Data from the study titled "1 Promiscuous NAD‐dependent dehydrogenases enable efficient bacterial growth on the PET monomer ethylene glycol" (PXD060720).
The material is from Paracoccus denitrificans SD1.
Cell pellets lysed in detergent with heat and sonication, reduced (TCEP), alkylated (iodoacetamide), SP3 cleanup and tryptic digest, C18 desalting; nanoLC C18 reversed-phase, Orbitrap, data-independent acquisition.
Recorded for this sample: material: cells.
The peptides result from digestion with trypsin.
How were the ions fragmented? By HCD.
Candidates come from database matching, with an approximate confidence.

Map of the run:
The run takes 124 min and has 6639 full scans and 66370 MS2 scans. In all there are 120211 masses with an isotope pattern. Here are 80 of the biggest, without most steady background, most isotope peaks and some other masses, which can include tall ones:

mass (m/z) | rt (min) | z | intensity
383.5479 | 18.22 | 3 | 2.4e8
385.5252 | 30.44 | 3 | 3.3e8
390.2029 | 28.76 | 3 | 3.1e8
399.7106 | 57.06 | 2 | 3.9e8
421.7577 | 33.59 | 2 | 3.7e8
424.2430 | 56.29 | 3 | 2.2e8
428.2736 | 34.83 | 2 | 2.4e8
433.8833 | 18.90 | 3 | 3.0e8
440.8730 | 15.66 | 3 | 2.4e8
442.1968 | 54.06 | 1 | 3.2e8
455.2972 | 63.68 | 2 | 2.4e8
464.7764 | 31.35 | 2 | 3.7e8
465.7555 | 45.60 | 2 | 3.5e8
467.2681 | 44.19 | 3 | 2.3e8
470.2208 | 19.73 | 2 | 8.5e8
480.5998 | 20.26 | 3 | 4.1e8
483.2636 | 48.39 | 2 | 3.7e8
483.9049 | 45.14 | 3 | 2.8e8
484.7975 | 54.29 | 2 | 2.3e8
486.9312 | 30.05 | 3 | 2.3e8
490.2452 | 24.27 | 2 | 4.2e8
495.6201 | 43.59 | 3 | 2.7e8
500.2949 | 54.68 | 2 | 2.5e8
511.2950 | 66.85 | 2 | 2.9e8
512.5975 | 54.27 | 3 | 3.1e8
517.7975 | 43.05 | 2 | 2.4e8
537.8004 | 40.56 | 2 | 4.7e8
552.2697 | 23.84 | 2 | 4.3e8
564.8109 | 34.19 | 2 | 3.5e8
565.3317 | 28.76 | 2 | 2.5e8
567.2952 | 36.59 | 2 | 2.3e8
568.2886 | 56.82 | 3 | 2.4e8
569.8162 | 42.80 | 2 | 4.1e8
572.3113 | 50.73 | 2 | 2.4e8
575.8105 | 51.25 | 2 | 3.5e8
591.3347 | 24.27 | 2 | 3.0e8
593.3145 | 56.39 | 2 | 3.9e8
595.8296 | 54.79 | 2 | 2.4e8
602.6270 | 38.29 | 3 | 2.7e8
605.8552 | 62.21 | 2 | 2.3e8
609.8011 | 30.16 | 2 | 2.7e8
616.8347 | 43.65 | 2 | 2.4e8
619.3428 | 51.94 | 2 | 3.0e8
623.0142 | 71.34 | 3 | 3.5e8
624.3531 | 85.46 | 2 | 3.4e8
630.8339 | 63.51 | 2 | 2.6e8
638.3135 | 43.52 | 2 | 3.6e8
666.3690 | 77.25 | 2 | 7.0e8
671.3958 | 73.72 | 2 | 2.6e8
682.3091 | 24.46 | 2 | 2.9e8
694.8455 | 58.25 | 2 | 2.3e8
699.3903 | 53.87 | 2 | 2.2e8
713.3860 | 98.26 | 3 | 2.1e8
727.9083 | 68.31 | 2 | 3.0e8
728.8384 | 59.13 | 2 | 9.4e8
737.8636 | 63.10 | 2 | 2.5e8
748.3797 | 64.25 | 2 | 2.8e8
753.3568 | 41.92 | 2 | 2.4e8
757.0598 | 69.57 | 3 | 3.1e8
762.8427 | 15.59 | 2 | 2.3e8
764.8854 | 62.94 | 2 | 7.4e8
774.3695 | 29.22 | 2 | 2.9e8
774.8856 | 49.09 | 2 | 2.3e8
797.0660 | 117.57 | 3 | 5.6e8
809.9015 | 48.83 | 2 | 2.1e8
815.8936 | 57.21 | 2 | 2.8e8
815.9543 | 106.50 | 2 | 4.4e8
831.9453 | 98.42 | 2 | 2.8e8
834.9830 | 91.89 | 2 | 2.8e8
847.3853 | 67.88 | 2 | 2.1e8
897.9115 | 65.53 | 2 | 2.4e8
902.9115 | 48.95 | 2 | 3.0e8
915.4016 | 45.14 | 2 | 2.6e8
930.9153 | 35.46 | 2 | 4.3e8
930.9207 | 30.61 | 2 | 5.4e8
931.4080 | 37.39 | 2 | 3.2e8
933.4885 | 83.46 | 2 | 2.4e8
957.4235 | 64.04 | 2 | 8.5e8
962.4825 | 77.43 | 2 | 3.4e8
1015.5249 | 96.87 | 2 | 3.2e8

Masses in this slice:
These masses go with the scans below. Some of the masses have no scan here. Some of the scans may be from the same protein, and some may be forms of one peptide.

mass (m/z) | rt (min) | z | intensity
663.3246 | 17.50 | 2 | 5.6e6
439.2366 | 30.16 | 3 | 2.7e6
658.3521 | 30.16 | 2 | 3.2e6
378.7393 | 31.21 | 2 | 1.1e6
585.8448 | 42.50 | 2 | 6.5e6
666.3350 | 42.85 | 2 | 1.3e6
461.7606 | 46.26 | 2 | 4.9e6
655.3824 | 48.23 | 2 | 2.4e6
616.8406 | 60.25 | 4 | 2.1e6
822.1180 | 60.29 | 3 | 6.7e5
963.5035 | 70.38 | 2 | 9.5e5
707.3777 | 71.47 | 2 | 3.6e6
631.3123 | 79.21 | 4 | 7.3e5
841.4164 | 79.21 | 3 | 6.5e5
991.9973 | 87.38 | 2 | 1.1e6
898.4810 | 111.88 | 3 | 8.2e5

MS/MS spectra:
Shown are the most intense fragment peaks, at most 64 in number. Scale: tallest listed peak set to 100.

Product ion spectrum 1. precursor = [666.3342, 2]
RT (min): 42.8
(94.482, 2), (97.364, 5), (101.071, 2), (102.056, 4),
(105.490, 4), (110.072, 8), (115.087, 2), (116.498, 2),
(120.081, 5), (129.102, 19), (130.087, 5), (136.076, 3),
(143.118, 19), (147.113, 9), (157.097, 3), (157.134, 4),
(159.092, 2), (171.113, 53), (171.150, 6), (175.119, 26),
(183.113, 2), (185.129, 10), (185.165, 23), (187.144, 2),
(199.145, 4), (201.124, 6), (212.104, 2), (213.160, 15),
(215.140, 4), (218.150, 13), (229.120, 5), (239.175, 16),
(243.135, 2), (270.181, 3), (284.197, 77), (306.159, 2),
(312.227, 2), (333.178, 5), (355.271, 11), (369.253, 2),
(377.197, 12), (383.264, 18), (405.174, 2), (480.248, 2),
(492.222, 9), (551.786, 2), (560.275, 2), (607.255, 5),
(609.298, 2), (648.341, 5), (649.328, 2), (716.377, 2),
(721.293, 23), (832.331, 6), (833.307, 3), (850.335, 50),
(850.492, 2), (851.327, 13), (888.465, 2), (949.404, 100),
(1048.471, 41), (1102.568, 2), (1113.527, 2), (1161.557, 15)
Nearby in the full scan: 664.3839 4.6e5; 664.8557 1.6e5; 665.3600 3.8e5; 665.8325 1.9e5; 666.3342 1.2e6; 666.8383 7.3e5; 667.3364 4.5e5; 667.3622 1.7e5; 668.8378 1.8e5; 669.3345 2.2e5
Call: VALVVENDDAMR
P(correct): 0.99
Protein: histidine kinase (Pden_2352, A1B4J8)
Matched peaks: 949.404 is y8 | 284.197 is b3 | 171.113 is b2 | 850.335 is y7 | 1048.471 is y9 | 175.119 is y1 | 721.293 is y6 | 185.165 is internal-LV-CO | 143.118 is a2 | 383.264 is b4 | 1161.557 is y10 | 213.160 is internal-LV | 377.197 is y3 | 355.271 is a4 | 185.129 is internal-AL | 492.222 is y4 | 201.124 is internal-VE-CO | 171.150 is internal-VV-CO | 832.331 is y7-H2O | 607.255 is y5 | 229.120 is internal-VE | 157.134 is internal-AL-CO | 199.145 is internal-VV | 102.056 is imm(E) | 833.307 is y7-NH3 | 312.227 is internal-LVV | 306.159 is y2

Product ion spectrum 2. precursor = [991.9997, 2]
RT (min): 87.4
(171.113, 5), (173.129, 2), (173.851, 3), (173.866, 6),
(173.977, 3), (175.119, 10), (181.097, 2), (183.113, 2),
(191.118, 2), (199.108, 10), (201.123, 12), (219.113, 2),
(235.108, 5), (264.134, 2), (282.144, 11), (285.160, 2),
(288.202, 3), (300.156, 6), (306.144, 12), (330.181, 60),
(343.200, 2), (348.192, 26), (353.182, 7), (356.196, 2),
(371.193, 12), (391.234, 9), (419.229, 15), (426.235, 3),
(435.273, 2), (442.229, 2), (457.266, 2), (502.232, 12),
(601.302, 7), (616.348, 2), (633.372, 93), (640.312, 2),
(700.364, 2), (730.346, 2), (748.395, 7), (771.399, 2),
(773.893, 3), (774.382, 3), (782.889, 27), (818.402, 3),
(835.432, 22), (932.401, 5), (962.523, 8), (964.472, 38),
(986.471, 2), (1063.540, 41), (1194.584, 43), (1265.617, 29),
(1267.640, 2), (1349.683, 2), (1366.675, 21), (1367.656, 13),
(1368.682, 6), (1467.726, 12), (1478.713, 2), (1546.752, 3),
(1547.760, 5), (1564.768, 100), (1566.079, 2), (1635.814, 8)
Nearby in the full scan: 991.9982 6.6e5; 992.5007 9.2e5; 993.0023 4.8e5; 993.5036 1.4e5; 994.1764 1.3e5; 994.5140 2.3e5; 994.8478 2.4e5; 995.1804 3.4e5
Call: LSFAPTTAMVESDPTFLR
P(correct): 0.99
Protein: histidine kinase (Pden_2352, A1B4J8)
Matched peaks: 1564.768 is y14 | 633.372 is y5 | 330.181 is b3-H2O | 1194.584 is y10 | 1063.540 is y9 | 964.472 is y8 | 1265.617 is y11 | 782.889 is y14²⁺ | 348.192 is b3 | 835.432 is y7 | 1366.675 is y12 | 419.229 is b4 | 201.123 is b2 | 306.144 is internal-SFA | 371.193 is internal-APTT | 502.232 is internal-PTTAM | 1467.726 is y13 | 282.144 is internal-PTT-H2O | 199.108 is internal-PT | 175.119 is y1 | 391.234 is a4 | 1635.814 is y15 | 748.395 is y6 | 601.302 is internal-PTTAMV | 300.156 is internal-PTT | 235.108 is internal-SF | 1547.760 is y14-NH3 | 171.113 is internal-PT-CO | 818.402 is y15²⁺ | 1546.752 is y14-H2O | 774.382 is y14-NH3²⁺ | 288.202 is y2 | 173.129 is a2 | 219.113 is internal-FA | 700.364 is b7-H2O | 181.097 is internal-PT-H2O | 616.348 is y5-NH3 | 191.118 is internal-FA-CO | 771.399 is b8-H2O | 435.273 is y3 | 183.113 is b2-H2O

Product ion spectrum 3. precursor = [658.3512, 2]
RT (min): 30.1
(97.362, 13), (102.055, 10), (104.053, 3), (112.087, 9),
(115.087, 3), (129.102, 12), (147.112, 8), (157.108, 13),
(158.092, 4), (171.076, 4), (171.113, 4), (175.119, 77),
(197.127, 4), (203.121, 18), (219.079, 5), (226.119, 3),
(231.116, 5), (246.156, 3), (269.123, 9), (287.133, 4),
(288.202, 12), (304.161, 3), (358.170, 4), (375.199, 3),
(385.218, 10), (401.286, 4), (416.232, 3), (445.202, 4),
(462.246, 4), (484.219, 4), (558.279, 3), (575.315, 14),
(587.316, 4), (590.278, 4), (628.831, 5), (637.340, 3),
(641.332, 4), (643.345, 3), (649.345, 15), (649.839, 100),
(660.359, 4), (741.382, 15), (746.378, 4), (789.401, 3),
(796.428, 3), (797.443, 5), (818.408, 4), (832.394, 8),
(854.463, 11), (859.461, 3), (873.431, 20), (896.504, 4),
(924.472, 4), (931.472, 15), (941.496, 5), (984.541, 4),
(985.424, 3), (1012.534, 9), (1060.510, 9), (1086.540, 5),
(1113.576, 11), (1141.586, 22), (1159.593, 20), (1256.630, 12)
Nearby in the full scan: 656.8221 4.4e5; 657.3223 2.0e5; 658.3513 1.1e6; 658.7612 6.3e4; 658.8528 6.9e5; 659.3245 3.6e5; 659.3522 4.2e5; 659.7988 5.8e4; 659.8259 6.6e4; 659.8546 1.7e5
Call: RVEINELSAER
P(correct): 0.99
Protein: Translocation and assembly module TamB C-terminal domain-containing protein (Pden_2678, A1B5H1)
Matched peaks: 649.839 is precursor-NH3²⁺ | 175.119 is y1 | 1141.586 is b10 | 1159.593 is y10 | 649.345 is precursor-H2O²⁺ | 931.472 is y8 | 741.382 is b6 | 575.315 is y5 | 157.108 is y1-H2O | 854.463 is b7 | 385.218 is b3 | 102.055 is imm(E) | 1012.534 is b9 | 112.087 is imm(R-NH3) | 1060.510 is y9 | 941.496 is b8 | 445.202 is y4-NH3 | 287.133 is y2-NH3 | 818.408 is y7 | 984.541 is a9 | 158.092 is y1-NH3 | 462.246 is b8-H2O²⁺ | 358.170 is y3-NH3 | 924.472 is b8-NH3 | 375.199 is y3 | 558.279 is y5-NH3 | 304.161 is y2

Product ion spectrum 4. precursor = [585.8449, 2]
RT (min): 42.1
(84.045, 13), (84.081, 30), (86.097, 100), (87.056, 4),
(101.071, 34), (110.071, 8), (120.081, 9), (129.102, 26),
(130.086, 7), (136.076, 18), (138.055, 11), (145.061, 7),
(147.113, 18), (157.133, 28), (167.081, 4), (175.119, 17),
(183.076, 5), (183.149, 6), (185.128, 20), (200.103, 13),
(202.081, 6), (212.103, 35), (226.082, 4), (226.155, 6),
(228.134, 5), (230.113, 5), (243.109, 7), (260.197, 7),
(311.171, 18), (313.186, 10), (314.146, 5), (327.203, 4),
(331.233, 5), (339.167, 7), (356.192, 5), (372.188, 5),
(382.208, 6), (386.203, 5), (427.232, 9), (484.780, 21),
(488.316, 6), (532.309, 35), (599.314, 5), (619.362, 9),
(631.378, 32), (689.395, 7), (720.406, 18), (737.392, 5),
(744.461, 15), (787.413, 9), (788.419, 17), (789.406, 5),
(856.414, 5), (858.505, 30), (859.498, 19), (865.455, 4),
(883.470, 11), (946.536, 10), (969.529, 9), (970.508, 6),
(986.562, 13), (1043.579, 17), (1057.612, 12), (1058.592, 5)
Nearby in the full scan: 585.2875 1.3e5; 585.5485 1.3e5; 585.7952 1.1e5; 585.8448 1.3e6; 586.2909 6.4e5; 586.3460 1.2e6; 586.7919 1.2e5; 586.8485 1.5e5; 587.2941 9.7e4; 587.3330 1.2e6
Call: IAQNLVSNAIK
P(correct): 0.99
Protein: histidine kinase (Pden_2352, A1B4J8)
Matched peaks: 86.097 is imm(L/I) | 532.309 is y5 | 101.071 is imm(Q) | 631.378 is y6 | 84.081 is imm(K-NH3) | 858.505 is y8 | 157.133 is a2 | 129.102 is y1-H2O | 484.780 is y9-H2O²⁺ | 185.128 is b2 | 147.113 is y1 | 744.461 is y7 | 84.045 is imm(Q-NH3) | 986.562 is y9 | 200.103 is internal-AQ | 313.186 is b3 | 969.529 is y9-NH3 | 427.232 is b4 | 260.197 is y2 | 130.086 is y1-NH3 | 243.109 is internal-QN | 202.081 is internal-SN | 228.134 is internal-NL | 372.188 is internal-VSNA | 356.192 is internal-QNL | 386.203 is internal-SNAI | 314.146 is internal-AQN | 331.233 is y3 | 87.056 is imm(N) | 327.203 is internal-NLV

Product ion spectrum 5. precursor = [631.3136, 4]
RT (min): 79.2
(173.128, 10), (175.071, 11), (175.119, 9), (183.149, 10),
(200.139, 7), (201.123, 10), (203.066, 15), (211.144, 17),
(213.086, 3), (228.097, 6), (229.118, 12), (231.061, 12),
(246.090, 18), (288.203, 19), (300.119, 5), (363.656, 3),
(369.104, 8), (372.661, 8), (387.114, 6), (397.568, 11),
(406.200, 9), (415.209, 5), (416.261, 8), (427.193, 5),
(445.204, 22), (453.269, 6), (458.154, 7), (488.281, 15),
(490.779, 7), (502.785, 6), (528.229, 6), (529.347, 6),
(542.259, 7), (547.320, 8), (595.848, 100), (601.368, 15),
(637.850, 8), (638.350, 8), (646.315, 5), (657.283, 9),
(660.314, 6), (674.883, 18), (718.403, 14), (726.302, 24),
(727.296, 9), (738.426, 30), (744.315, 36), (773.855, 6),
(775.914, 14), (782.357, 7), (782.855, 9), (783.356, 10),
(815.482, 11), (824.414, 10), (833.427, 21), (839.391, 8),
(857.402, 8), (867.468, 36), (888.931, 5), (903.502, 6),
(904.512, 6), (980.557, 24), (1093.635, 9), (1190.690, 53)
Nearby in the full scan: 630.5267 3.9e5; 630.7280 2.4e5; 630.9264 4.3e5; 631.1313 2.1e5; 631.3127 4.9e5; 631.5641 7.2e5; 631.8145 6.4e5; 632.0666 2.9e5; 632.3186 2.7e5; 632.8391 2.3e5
Call: SDKNPDSIDDSSAPLIEHLAELR
P(correct): 0.99
Protein: Sec-independent protein translocase protein TatC (tatC, A1B0H6)
Matched peaks: 595.848 is y10²⁺ | 1190.690 is y10 | 744.315 is b7 | 867.468 is y7 | 738.426 is y6 | 726.302 is b7-H2O | 980.557 is y8 | 445.204 is b4 | 833.427 is y15²⁺ | 288.203 is y2 | 674.883 is y12²⁺ | 211.144 is internal-PL | 203.066 is b2 | 488.281 is y4 | 601.368 is y5 | 718.403 is y13²⁺ | 775.914 is y14²⁺ | 229.118 is internal-ID | 231.061 is internal-DD | 175.071 is a2 | 397.568 is y10³⁺ | 173.128 is internal-SI-CO | 201.123 is internal-SI | 183.149 is internal-PL-CO | 824.414 is y15-H2O²⁺ | 657.283 is b6 | 727.296 is b7-NH3 | 1093.635 is y9 | 175.119 is y1 | 372.661 is b7²⁺ | 839.391 is b8-H2O | 547.320 is y9²⁺ | 857.402 is b8 | 490.779 is y8²⁺ | 542.259 is b5 | 528.229 is internal-PDSID | 453.269 is internal-PLIE | 427.193 is b4-H2O | 300.119 is internal-PDS | 363.656 is b7-H2O²⁺ | 213.086 is internal-PD

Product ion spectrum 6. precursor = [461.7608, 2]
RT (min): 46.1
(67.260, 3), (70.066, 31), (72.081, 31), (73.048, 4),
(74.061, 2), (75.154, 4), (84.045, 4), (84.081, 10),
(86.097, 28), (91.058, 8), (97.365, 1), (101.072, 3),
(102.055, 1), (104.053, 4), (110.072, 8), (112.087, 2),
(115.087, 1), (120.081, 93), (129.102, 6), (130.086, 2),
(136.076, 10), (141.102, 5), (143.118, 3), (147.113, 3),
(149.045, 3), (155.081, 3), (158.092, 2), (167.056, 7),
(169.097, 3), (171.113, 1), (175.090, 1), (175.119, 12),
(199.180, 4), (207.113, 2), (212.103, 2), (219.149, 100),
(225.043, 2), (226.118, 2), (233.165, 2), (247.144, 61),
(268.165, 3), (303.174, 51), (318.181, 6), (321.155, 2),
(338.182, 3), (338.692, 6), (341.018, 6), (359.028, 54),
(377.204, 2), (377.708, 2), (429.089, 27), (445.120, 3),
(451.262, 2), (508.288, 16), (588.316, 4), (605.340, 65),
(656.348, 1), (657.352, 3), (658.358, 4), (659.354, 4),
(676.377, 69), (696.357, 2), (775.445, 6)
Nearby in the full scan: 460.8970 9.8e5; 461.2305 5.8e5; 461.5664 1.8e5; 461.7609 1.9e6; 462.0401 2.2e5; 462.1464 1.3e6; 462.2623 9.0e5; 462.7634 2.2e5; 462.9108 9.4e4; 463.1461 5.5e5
Call: FVAPGLYR
P(correct): 0.99
Protein: Sec-independent protein translocase protein TatC (tatC, A1B0H6)
Matched peaks: 219.149 is a2 | 120.081 is imm(F) | 676.377 is y6 | 605.340 is y5 | 247.144 is b2 | 303.174 is y5²⁺ | 70.066 is imm(P) | 72.081 is imm(V) | 86.097 is imm(L/I) | 508.288 is y4 | 175.119 is y1 | 136.076 is imm(Y) | 775.445 is y7 | 318.181 is b3 | 338.692 is y6²⁺ | 141.102 is internal-AP-CO | 659.354 is y6-NH3 | 588.316 is y5-NH3 | 169.097 is internal-AP | 338.182 is y2 | 155.081 is internal-PG | 268.165 is internal-VAP | 143.118 is internal-VA-CO | 321.155 is y2-NH3 | 451.262 is y3 | 158.092 is y1-NH3 | 226.118 is internal-APG | 112.087 is imm(R-NH3) | 171.113 is internal-VA

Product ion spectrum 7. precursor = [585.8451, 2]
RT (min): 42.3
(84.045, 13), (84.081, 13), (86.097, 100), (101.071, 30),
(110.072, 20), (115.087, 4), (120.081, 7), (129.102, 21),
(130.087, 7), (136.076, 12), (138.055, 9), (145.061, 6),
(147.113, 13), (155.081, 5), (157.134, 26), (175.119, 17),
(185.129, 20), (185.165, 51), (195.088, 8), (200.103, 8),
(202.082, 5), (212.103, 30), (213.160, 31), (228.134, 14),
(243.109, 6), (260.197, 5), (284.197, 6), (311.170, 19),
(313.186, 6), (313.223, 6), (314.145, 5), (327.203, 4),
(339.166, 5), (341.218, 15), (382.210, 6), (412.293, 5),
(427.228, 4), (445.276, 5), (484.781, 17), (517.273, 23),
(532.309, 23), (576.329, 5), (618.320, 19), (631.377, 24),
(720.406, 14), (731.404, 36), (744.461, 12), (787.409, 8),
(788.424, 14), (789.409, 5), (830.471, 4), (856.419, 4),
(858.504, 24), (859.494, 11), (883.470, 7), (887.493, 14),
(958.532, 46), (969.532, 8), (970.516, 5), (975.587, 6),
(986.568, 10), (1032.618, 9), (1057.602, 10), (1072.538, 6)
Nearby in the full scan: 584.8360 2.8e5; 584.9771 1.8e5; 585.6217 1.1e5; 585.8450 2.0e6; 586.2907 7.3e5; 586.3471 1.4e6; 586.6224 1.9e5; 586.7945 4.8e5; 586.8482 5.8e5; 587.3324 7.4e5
The same precursor as scan 4 and at about the same time. Recurring here: scan 4's b4, y1, y2, y5, y6, y7, y8 and y9.
Call: IAQNLVSNAIK
P(correct): 0.99
Protein: histidine kinase (Pden_2352, A1B4J8)
Matched peaks: 86.097 is imm(L/I) | 101.071 is imm(Q) | 157.134 is a2 | 631.377 is y6 | 858.504 is y8 | 532.309 is y5 | 129.102 is y1-H2O | 185.129 is b2 | 484.781 is y9-H2O²⁺ | 147.113 is y1 | 84.045 is imm(Q-NH3) | 84.081 is imm(K-NH3) | 744.461 is y7 | 986.568 is y9 | 1057.602 is y10 | 969.532 is y9-NH3 | 130.087 is y1-NH3 | 313.186 is b3 | 313.223 is y3-H2O | 445.276 is y4 | 260.197 is y2 | 314.145 is internal-AQN | 427.228 is b4 | 327.203 is internal-NLV
Probable co-eluting peptide: LVAGVLTPSTGR, 2+, precursor 585.85. Ions: 175.119 is y1 | 213.160 is b2 | 284.197 is b3 | 341.218 is b4 | 517.273 is y5 | 618.320 is y6 | 731.404 is y7 | 830.471 is y8 | 887.493 is y9 | 958.532 is y10

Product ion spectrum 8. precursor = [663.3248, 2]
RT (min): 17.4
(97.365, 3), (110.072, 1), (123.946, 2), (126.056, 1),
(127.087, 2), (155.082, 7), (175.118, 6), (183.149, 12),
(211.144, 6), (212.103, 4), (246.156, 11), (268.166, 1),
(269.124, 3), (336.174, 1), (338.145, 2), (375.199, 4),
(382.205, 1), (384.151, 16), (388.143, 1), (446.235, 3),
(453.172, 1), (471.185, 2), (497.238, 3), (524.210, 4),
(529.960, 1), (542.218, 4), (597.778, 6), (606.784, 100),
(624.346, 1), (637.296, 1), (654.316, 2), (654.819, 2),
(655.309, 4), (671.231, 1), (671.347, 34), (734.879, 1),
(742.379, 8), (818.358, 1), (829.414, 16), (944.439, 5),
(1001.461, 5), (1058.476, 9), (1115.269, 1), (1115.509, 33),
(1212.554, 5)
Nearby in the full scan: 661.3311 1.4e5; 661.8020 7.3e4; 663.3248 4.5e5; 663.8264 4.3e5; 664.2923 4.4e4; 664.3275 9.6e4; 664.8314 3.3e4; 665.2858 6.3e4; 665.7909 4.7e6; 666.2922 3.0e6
Call: LPGGGDSAPQAEAR
P(correct): 0.99
Protein: Translocation and assembly module TamB C-terminal domain-containing protein (Pden_2678, A1B5H1)
Matched peaks: 606.784 is y13²⁺ | 671.347 is y6 | 1115.509 is y12 | 829.414 is y8 | 384.151 is internal-PGGGD | 183.149 is a2 | 246.156 is y2 | 1058.476 is y11 | 742.379 is y7 | 155.082 is internal-PG | 211.144 is b2 | 175.118 is y1 | 597.778 is y13-H2O²⁺ | 1212.554 is y13 | 1001.461 is y10 | 944.439 is y9 | 212.103 is internal-PGG | 655.309 is b8 | 375.199 is y3 | 446.235 is y4 | 269.124 is internal-PGGG | 497.238 is b6 | 654.819 is precursor-NH3²⁺ | 654.316 is precursor-H2O²⁺ | 127.087 is internal-PG-CO | 471.185 is internal-PGGGDS | 637.296 is b8-H2O | 268.166 is b3 | 382.205 is b5

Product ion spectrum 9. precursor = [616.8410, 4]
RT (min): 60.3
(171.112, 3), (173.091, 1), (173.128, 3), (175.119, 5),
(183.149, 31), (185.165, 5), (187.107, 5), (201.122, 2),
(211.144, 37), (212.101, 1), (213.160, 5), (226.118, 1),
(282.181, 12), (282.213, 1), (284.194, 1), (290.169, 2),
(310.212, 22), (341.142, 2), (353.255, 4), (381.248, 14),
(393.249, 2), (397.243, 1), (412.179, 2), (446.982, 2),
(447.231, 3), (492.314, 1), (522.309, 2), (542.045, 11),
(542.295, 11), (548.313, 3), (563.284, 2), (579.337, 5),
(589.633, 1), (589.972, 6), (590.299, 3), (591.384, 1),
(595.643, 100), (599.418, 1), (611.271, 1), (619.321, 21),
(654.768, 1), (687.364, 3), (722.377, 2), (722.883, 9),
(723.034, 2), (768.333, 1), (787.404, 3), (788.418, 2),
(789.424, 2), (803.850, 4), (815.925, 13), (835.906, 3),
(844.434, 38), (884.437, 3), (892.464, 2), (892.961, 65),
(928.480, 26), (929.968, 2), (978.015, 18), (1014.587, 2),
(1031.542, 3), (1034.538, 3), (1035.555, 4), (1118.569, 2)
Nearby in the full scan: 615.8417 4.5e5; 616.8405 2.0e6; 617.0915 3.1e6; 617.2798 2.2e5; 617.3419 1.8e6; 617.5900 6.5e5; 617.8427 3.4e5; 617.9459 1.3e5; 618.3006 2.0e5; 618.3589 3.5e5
Call: VSLPLVAPGGEAVRPEGAGQGPHLR
P(correct): 0.99
Protein: histidine kinase (Pden_2352, A1B4J8)
Matched peaks: 595.643 is y18³⁺ | 892.961 is y18²⁺ | 844.434 is y17²⁺ | 211.144 is internal-LP | 183.149 is internal-LP-CO | 928.480 is y19²⁺ | 310.212 is internal-PLV | 619.321 is y19³⁺ | 978.015 is y20²⁺ | 381.248 is internal-PLVA | 815.925 is y16²⁺ | 282.181 is b3-H2O | 542.045 is y22⁴⁺ | 542.295 is y22⁴⁺ iso1 | 722.883 is y14²⁺ | 187.107 is b2 | 185.165 is internal-LV-CO | 213.160 is internal-LV | 579.337 is y5 | 175.119 is y1 | 173.128 is internal-SL-CO | 171.112 is internal-VA | 1034.538 is y21²⁺ | 835.906 is y17-NH3²⁺ | 787.404 is y15²⁺ | 687.364 is y13²⁺ | 884.437 is y18-NH3²⁺ | 563.284 is y17³⁺ | 522.309 is y4 | 892.464 is y9 | 201.122 is internal-SL | 412.179 is internal-PGGEA | 722.377 is y22³⁺ | 341.142 is internal-PGGE | 1118.569 is y11 | 290.169 is y5²⁺ | 212.101 is internal-PGG | 284.194 is internal-LVA | 492.314 is b5-H2O | 226.118 is internal-APG | 397.243 is b4 | 591.384 is b6-H2O

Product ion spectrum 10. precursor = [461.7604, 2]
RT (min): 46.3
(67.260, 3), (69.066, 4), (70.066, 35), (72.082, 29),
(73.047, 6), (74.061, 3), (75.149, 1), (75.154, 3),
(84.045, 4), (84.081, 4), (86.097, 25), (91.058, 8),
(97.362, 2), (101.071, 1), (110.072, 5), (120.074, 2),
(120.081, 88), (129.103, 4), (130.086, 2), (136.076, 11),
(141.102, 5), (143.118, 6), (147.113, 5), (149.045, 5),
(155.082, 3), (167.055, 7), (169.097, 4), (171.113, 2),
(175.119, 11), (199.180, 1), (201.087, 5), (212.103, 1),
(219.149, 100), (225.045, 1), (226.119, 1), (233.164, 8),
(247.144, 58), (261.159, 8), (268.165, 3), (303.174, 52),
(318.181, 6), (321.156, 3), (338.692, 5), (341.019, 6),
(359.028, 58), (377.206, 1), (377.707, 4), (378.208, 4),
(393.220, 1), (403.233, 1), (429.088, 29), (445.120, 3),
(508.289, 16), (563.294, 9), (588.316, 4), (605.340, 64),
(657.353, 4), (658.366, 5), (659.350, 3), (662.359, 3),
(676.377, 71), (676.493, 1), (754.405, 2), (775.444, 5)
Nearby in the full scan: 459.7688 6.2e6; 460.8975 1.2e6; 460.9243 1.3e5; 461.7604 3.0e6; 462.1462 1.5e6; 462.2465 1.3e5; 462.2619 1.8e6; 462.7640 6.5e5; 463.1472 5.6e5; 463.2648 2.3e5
The same precursor as scan 6 and at about the same time. Shared peaks include that scan's b3, y1, y4, y5, y5²⁺, y6, y6²⁺ and y7.
Call: FVAPGLYR
P(correct): 0.99
Protein: Sec-independent protein translocase protein TatC (tatC, A1B0H6)
Matched peaks: 219.149 is a2 | 120.081 is imm(F) | 676.377 is y6 | 605.340 is y5 | 247.144 is b2 | 303.174 is y5²⁺ | 70.066 is imm(P) | 72.082 is imm(V) | 86.097 is imm(L/I) | 508.289 is y4 | 136.076 is imm(Y) | 175.119 is y1 | 318.181 is b3 | 143.118 is internal-VA-CO | 775.444 is y7 | 338.692 is y6²⁺ | 141.102 is internal-AP-CO | 169.097 is internal-AP | 588.316 is y5-NH3 | 268.165 is internal-VAP | 659.350 is y6-NH3 | 321.156 is y2-NH3 | 155.082 is internal-PG | 171.113 is internal-VA | 226.119 is internal-APG

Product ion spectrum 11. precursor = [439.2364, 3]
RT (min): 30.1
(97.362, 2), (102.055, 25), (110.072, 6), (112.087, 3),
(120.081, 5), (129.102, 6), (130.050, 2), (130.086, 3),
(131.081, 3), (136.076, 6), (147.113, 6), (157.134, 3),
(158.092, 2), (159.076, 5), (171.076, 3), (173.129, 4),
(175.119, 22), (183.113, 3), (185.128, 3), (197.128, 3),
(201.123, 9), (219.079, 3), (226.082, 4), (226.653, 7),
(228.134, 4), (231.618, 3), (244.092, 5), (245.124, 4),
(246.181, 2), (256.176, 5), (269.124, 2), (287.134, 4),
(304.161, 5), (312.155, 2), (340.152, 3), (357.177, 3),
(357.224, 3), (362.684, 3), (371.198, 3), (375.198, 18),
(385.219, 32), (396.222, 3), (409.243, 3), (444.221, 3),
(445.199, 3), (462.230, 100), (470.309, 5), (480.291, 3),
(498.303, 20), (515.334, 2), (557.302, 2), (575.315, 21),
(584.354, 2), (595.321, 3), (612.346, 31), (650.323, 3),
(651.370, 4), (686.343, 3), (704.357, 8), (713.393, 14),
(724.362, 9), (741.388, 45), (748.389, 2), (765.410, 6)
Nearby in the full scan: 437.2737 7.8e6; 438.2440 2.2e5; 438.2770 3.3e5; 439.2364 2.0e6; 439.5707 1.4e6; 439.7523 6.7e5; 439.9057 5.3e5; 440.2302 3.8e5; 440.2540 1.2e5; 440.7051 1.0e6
The same neutral mass as scan 3, in a different charge state and at about the same time. Recurring here: that scan's b3, b6, y1, y2, y3 and y5.
Call: RVEINELSAER
P(correct): 0.99
Protein: Translocation and assembly module TamB C-terminal domain-containing protein (Pden_2678, A1B5H1)
Matched peaks: 462.230 is y4 | 741.388 is b6 | 385.219 is b3 | 612.346 is b5 | 102.055 is imm(E) | 175.119 is y1 | 575.315 is y5 | 498.303 is b4 | 375.198 is y3 | 713.393 is a6 | 724.362 is b6-NH3 | 201.123 is internal-LS | 704.357 is y6 | 304.161 is y2 | 159.076 is internal-SA | 120.081 is b2-NH3²⁺ | 244.092 is internal-NE | 470.309 is a4 | 256.176 is b2 | 173.129 is internal-LS-CO | 228.134 is internal-IN | 287.134 is y2-NH3 | 226.082 is internal-NE-H2O | 371.198 is b6²⁺ | 595.321 is b5-NH3 | 686.343 is y6-H2O | 480.291 is b4-H2O | 362.684 is b6-NH3²⁺ | 357.224 is a3 | 231.618 is y4²⁺ | 357.177 is internal-EIN | 131.081 is internal-SA-CO | 183.113 is internal-LS-H2O | 444.221 is y4-H2O | 112.087 is imm(R-NH3) | 584.354 is a5 | 158.092 is y1-NH3 | 557.302 is y5-H2O

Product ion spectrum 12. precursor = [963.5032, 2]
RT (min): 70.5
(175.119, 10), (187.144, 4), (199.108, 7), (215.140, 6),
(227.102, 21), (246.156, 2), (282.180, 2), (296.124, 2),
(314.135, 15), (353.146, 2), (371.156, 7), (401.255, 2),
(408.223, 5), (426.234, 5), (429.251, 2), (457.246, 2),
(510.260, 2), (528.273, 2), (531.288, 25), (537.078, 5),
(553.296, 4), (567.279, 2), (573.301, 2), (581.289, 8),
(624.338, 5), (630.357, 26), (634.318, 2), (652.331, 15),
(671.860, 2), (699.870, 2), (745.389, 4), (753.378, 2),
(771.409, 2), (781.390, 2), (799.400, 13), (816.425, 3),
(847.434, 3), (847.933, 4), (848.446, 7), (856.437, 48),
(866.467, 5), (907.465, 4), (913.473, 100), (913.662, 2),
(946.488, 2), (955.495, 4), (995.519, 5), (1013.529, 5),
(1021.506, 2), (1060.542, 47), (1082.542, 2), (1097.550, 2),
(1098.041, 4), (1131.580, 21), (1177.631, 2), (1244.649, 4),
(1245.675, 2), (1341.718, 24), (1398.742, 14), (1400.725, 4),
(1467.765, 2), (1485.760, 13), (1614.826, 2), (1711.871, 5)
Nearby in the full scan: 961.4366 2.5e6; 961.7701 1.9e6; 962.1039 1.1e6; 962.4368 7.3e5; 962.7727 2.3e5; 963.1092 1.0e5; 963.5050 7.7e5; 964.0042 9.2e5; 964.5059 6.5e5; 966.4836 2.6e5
Call: LTPESGPLAFPADVPTSAR
P(correct): 0.99
Protein: HutD family protein (Pden_0325, A1AYU5)
Matched peaks: 913.473 is y9 | 856.437 is y17²⁺ | 1060.542 is y10 | 630.357 is y6 | 531.288 is y5 | 1341.718 is y13 | 1131.580 is y11 | 227.102 is internal-PE | 314.135 is internal-PES | 1398.742 is y14 | 1485.760 is y15 | 799.400 is y8-NH3 | 175.119 is y1 | 581.289 is internal-PESGPL | 848.446 is b9-H2O | 371.156 is internal-PESG | 199.108 is internal-TP | 215.140 is b2 | 1013.529 is b10 | 1711.871 is y17 | 995.519 is b10-H2O | 866.467 is b9 | 187.144 is a2 | 745.389 is y7 | 847.933 is y17-NH3²⁺ | 1244.649 is y12 | 847.434 is y17-H2O²⁺ | 816.425 is y8 | 282.180 is internal-PLA | 567.279 is b6-H2O | 296.124 is internal-PES-H2O | 528.273 is b5 | 1614.826 is y16 | 457.246 is y9²⁺ | 246.156 is y2 | 699.870 is y14²⁺ | 1467.765 is y15-H2O | 510.260 is b5-H2O | 429.251 is internal-PLAF

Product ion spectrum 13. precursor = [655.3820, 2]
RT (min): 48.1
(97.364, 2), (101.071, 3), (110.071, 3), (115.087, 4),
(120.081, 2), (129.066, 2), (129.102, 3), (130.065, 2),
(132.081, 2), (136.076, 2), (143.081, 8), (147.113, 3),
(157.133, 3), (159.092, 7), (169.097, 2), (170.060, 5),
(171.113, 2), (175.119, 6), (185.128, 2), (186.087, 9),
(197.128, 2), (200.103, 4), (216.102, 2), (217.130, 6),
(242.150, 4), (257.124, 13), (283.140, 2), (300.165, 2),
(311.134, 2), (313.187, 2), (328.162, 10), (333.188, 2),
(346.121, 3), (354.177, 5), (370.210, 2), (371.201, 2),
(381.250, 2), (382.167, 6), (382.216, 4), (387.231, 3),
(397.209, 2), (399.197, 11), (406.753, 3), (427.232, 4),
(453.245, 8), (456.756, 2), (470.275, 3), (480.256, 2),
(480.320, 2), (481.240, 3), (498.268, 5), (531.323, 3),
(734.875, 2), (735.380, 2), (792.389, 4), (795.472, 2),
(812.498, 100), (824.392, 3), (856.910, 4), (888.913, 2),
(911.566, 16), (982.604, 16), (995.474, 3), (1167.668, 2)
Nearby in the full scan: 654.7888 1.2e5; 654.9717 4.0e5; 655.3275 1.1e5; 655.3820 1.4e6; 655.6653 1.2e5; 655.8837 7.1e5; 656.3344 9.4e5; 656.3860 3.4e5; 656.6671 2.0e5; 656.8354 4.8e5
Call: AAGQAVPAIVVSAR
P(correct): 0.99
Protein: histidine kinase (Pden_2352, A1B4J8)
Matched peaks: 812.498 is y8 | 911.566 is y9 | 982.604 is y10 | 257.124 is internal-AGQ | 399.197 is b5 | 328.162 is b4 | 186.087 is internal-GQ | 143.081 is b2 | 175.119 is y1 | 498.268 is b6 | 115.087 is a2 | 200.103 is b3 | 481.240 is b6-NH3 | 406.753 is y8²⁺ | 101.071 is imm(Q) | 470.275 is a6 | 531.323 is y5 | 157.133 is internal-AI-CO | 371.201 is a5 | 381.250 is internal-VPAI | 185.128 is internal-AI | 795.472 is y8-NH3 | 480.256 is b6-H2O | 311.134 is b4-NH3 | 197.128 is internal-VP | 169.097 is internal-PA | 300.165 is a4 | 333.188 is y3 | 129.066 is internal-AG | 171.113 is internal-AV | 480.320 is internal-PAIVV

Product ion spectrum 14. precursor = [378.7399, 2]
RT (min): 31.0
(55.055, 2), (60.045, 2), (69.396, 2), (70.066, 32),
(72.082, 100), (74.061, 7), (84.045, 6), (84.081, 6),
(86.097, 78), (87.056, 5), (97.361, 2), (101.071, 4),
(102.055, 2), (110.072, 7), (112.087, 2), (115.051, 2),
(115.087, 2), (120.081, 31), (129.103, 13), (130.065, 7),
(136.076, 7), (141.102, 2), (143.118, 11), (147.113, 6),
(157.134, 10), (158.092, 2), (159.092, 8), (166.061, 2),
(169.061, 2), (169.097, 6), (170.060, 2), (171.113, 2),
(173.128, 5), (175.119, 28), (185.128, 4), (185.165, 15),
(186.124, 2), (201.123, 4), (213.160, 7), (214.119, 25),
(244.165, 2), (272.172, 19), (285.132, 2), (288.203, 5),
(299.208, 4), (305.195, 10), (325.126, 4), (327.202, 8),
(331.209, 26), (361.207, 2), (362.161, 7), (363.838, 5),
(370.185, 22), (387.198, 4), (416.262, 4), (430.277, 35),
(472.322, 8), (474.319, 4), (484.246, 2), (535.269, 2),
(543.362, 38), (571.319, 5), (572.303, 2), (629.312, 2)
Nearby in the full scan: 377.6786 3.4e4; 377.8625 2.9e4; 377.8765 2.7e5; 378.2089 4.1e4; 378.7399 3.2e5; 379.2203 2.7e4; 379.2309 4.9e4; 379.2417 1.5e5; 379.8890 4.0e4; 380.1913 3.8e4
Call: GGVLVGVR
P(correct): 0.99
Protein: histidine kinase (Pden_2352, A1B4J8)
Matched peaks: 72.082 is imm(V) | 86.097 is imm(L/I) | 543.362 is y5 | 430.277 is y4 | 175.119 is y1 | 331.209 is y3 | 214.119 is b3 | 185.165 is internal-VL-CO | 327.202 is b4 | 213.160 is internal-VL | 87.056 is a2 | 299.208 is a4 | 112.087 is imm(R-NH3) | 115.051 is b2 | 186.124 is a3 | 158.092 is y1-NH3

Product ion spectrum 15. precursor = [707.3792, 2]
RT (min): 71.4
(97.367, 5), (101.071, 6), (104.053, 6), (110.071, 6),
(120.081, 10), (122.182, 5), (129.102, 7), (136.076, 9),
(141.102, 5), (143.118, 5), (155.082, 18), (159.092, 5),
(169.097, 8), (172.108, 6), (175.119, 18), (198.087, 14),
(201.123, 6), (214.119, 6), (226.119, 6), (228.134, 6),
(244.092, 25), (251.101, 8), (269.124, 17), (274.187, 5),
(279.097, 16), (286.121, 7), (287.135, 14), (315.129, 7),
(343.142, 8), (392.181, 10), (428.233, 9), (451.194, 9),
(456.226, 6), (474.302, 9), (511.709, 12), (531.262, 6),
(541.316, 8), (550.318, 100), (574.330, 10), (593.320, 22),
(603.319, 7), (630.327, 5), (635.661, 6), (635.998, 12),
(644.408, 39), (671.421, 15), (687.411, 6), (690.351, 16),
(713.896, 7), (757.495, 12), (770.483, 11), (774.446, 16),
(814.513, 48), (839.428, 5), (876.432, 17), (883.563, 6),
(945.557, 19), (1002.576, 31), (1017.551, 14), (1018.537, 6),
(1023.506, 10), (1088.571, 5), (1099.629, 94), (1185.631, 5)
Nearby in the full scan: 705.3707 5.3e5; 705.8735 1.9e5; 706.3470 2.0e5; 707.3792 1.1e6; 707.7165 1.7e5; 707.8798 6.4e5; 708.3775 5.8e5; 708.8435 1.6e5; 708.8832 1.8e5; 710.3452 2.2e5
Call: EGGAPGMGLGLSIVR
P(correct): 0.99
Protein: histidine kinase (Pden_2352, A1B4J8)
Matched peaks: 550.318 is y11²⁺ | 1099.629 is y11 | 814.513 is y8 | 644.408 is y6 | 1002.576 is y10 | 244.092 is b3 | 945.557 is y9 | 175.119 is y1 | 155.082 is internal-PG | 287.135 is a4 | 757.495 is y7 | 474.302 is y4 | 451.194 is b6-H2O | 541.316 is y11-H2O²⁺ | 169.097 is internal-AP | 343.142 is internal-PGMG | 315.129 is b4 | 286.121 is internal-PGM | 201.123 is internal-LS | 456.226 is internal-PGMGL | 226.119 is internal-GAP | 228.134 is internal-GLG | 104.053 is imm(M) | 141.102 is internal-AP-CO | 274.187 is y2
Probable co-eluting peptide: DYLFWSGGGGTVR, 2+, precursor 707.84. Ions: 279.097 is b2 | 392.181 is b3 | 603.319 is y7 | 690.351 is y8 | 876.432 is y9 | 1023.506 is y10

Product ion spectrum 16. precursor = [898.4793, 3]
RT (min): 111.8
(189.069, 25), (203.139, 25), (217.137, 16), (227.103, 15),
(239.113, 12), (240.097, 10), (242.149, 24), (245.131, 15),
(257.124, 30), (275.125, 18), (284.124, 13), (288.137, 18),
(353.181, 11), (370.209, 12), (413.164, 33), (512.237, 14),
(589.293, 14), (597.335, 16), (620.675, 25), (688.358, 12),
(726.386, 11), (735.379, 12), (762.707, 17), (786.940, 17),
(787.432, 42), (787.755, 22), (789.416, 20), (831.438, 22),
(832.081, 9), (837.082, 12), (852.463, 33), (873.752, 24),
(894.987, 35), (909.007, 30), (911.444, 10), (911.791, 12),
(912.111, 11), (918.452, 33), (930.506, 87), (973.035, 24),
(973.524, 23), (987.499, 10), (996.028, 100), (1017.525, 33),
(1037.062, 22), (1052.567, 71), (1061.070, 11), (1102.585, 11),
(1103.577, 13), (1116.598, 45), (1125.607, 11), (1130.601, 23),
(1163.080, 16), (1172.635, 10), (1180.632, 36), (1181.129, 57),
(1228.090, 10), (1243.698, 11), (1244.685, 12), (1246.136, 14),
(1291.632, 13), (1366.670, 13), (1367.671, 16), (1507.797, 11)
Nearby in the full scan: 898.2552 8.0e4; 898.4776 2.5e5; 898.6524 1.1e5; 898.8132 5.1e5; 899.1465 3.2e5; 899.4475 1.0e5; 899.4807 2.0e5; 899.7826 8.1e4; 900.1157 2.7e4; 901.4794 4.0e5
Call: MGVPVLEKPVRPEDLQAMLQQMLA
P(correct): 0.90
Protein: histidine kinase (Pden_2352, A1B4J8)
Matched peaks: 996.028 is b18²⁺ | 930.506 is b17²⁺ | 1052.567 is b19²⁺ | 1181.129 is b21²⁺ iso1 | 1116.598 is b20²⁺ | 1180.632 is b21²⁺ | 894.987 is b16²⁺ | 203.139 is y2 | 189.069 is b2 | 288.137 is b3 | 1246.136 is b22²⁺ | 370.209 is internal-LQQ | 726.386 is b7

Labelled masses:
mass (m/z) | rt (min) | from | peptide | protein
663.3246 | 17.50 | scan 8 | LPGGGDSAPQAEAR | Translocation and assembly module TamB C-terminal domain-containing protein (A1B5H1)
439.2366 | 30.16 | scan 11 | RVEINELSAER | Translocation and assembly module TamB C-terminal domain-containing protein (A1B5H1)
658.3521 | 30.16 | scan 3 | RVEINELSAER | Translocation and assembly module TamB C-terminal domain-containing protein (A1B5H1)
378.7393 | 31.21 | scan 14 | GGVLVGVR | histidine kinase (A1B4J8)
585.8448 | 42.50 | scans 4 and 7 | IAQNLVSNAIK | histidine kinase (A1B4J8)
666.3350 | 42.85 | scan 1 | VALVVENDDAMR | histidine kinase (A1B4J8)
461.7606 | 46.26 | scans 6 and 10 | FVAPGLYR | tatC
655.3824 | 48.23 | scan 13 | AAGQAVPAIVVSAR | histidine kinase (A1B4J8)
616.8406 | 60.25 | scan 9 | VSLPLVAPGGEAVRPEGAGQGPHLR | histidine kinase (A1B4J8)
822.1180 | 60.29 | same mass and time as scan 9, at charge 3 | VSLPLVAPGGEAVRPEGAGQGPHLR | histidine kinase (A1B4J8)
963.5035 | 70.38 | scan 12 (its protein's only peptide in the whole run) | LTPESGPLAFPADVPTSAR | HutD family protein (A1AYU5) (rests on one peptide)
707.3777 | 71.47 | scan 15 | EGGAPGMGLGLSIVR | histidine kinase (A1B4J8)
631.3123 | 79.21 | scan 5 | SDKNPDSIDDSSAPLIEHLAELR | tatC
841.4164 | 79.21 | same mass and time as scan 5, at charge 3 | SDKNPDSIDDSSAPLIEHLAELR | tatC
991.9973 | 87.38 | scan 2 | LSFAPTTAMVESDPTFLR | histidine kinase (A1B4J8)
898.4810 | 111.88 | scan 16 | MGVPVLEKPVRPEDLQAMLQQMLA | histidine kinase (A1B4J8)

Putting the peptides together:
- Scans 1, 2, 4, 7, 9, 13, 14, 15 and 16: 8 peptides of histidine kinase (Pden_2352, A1B4J8). These scans cover residues 183-200, 202-212, 217-224, 259-273, 297-321, 324-335, 393-406 and 418-441 of its 441 residues.
- Scans 3, 8 and 11: 2 peptides of Translocation and assembly module TamB C-terminal domain-containing protein (Pden_2678, A1B5H1). These scans cover residues 103-113 and 119-132 of its 1501 residues.
- Scans 5, 6 and 10: 2 peptides of Sec-independent protein translocase protein TatC (tatC, A1B0H6). These scans cover residues 5-27 and 107-114 of its 280 residues.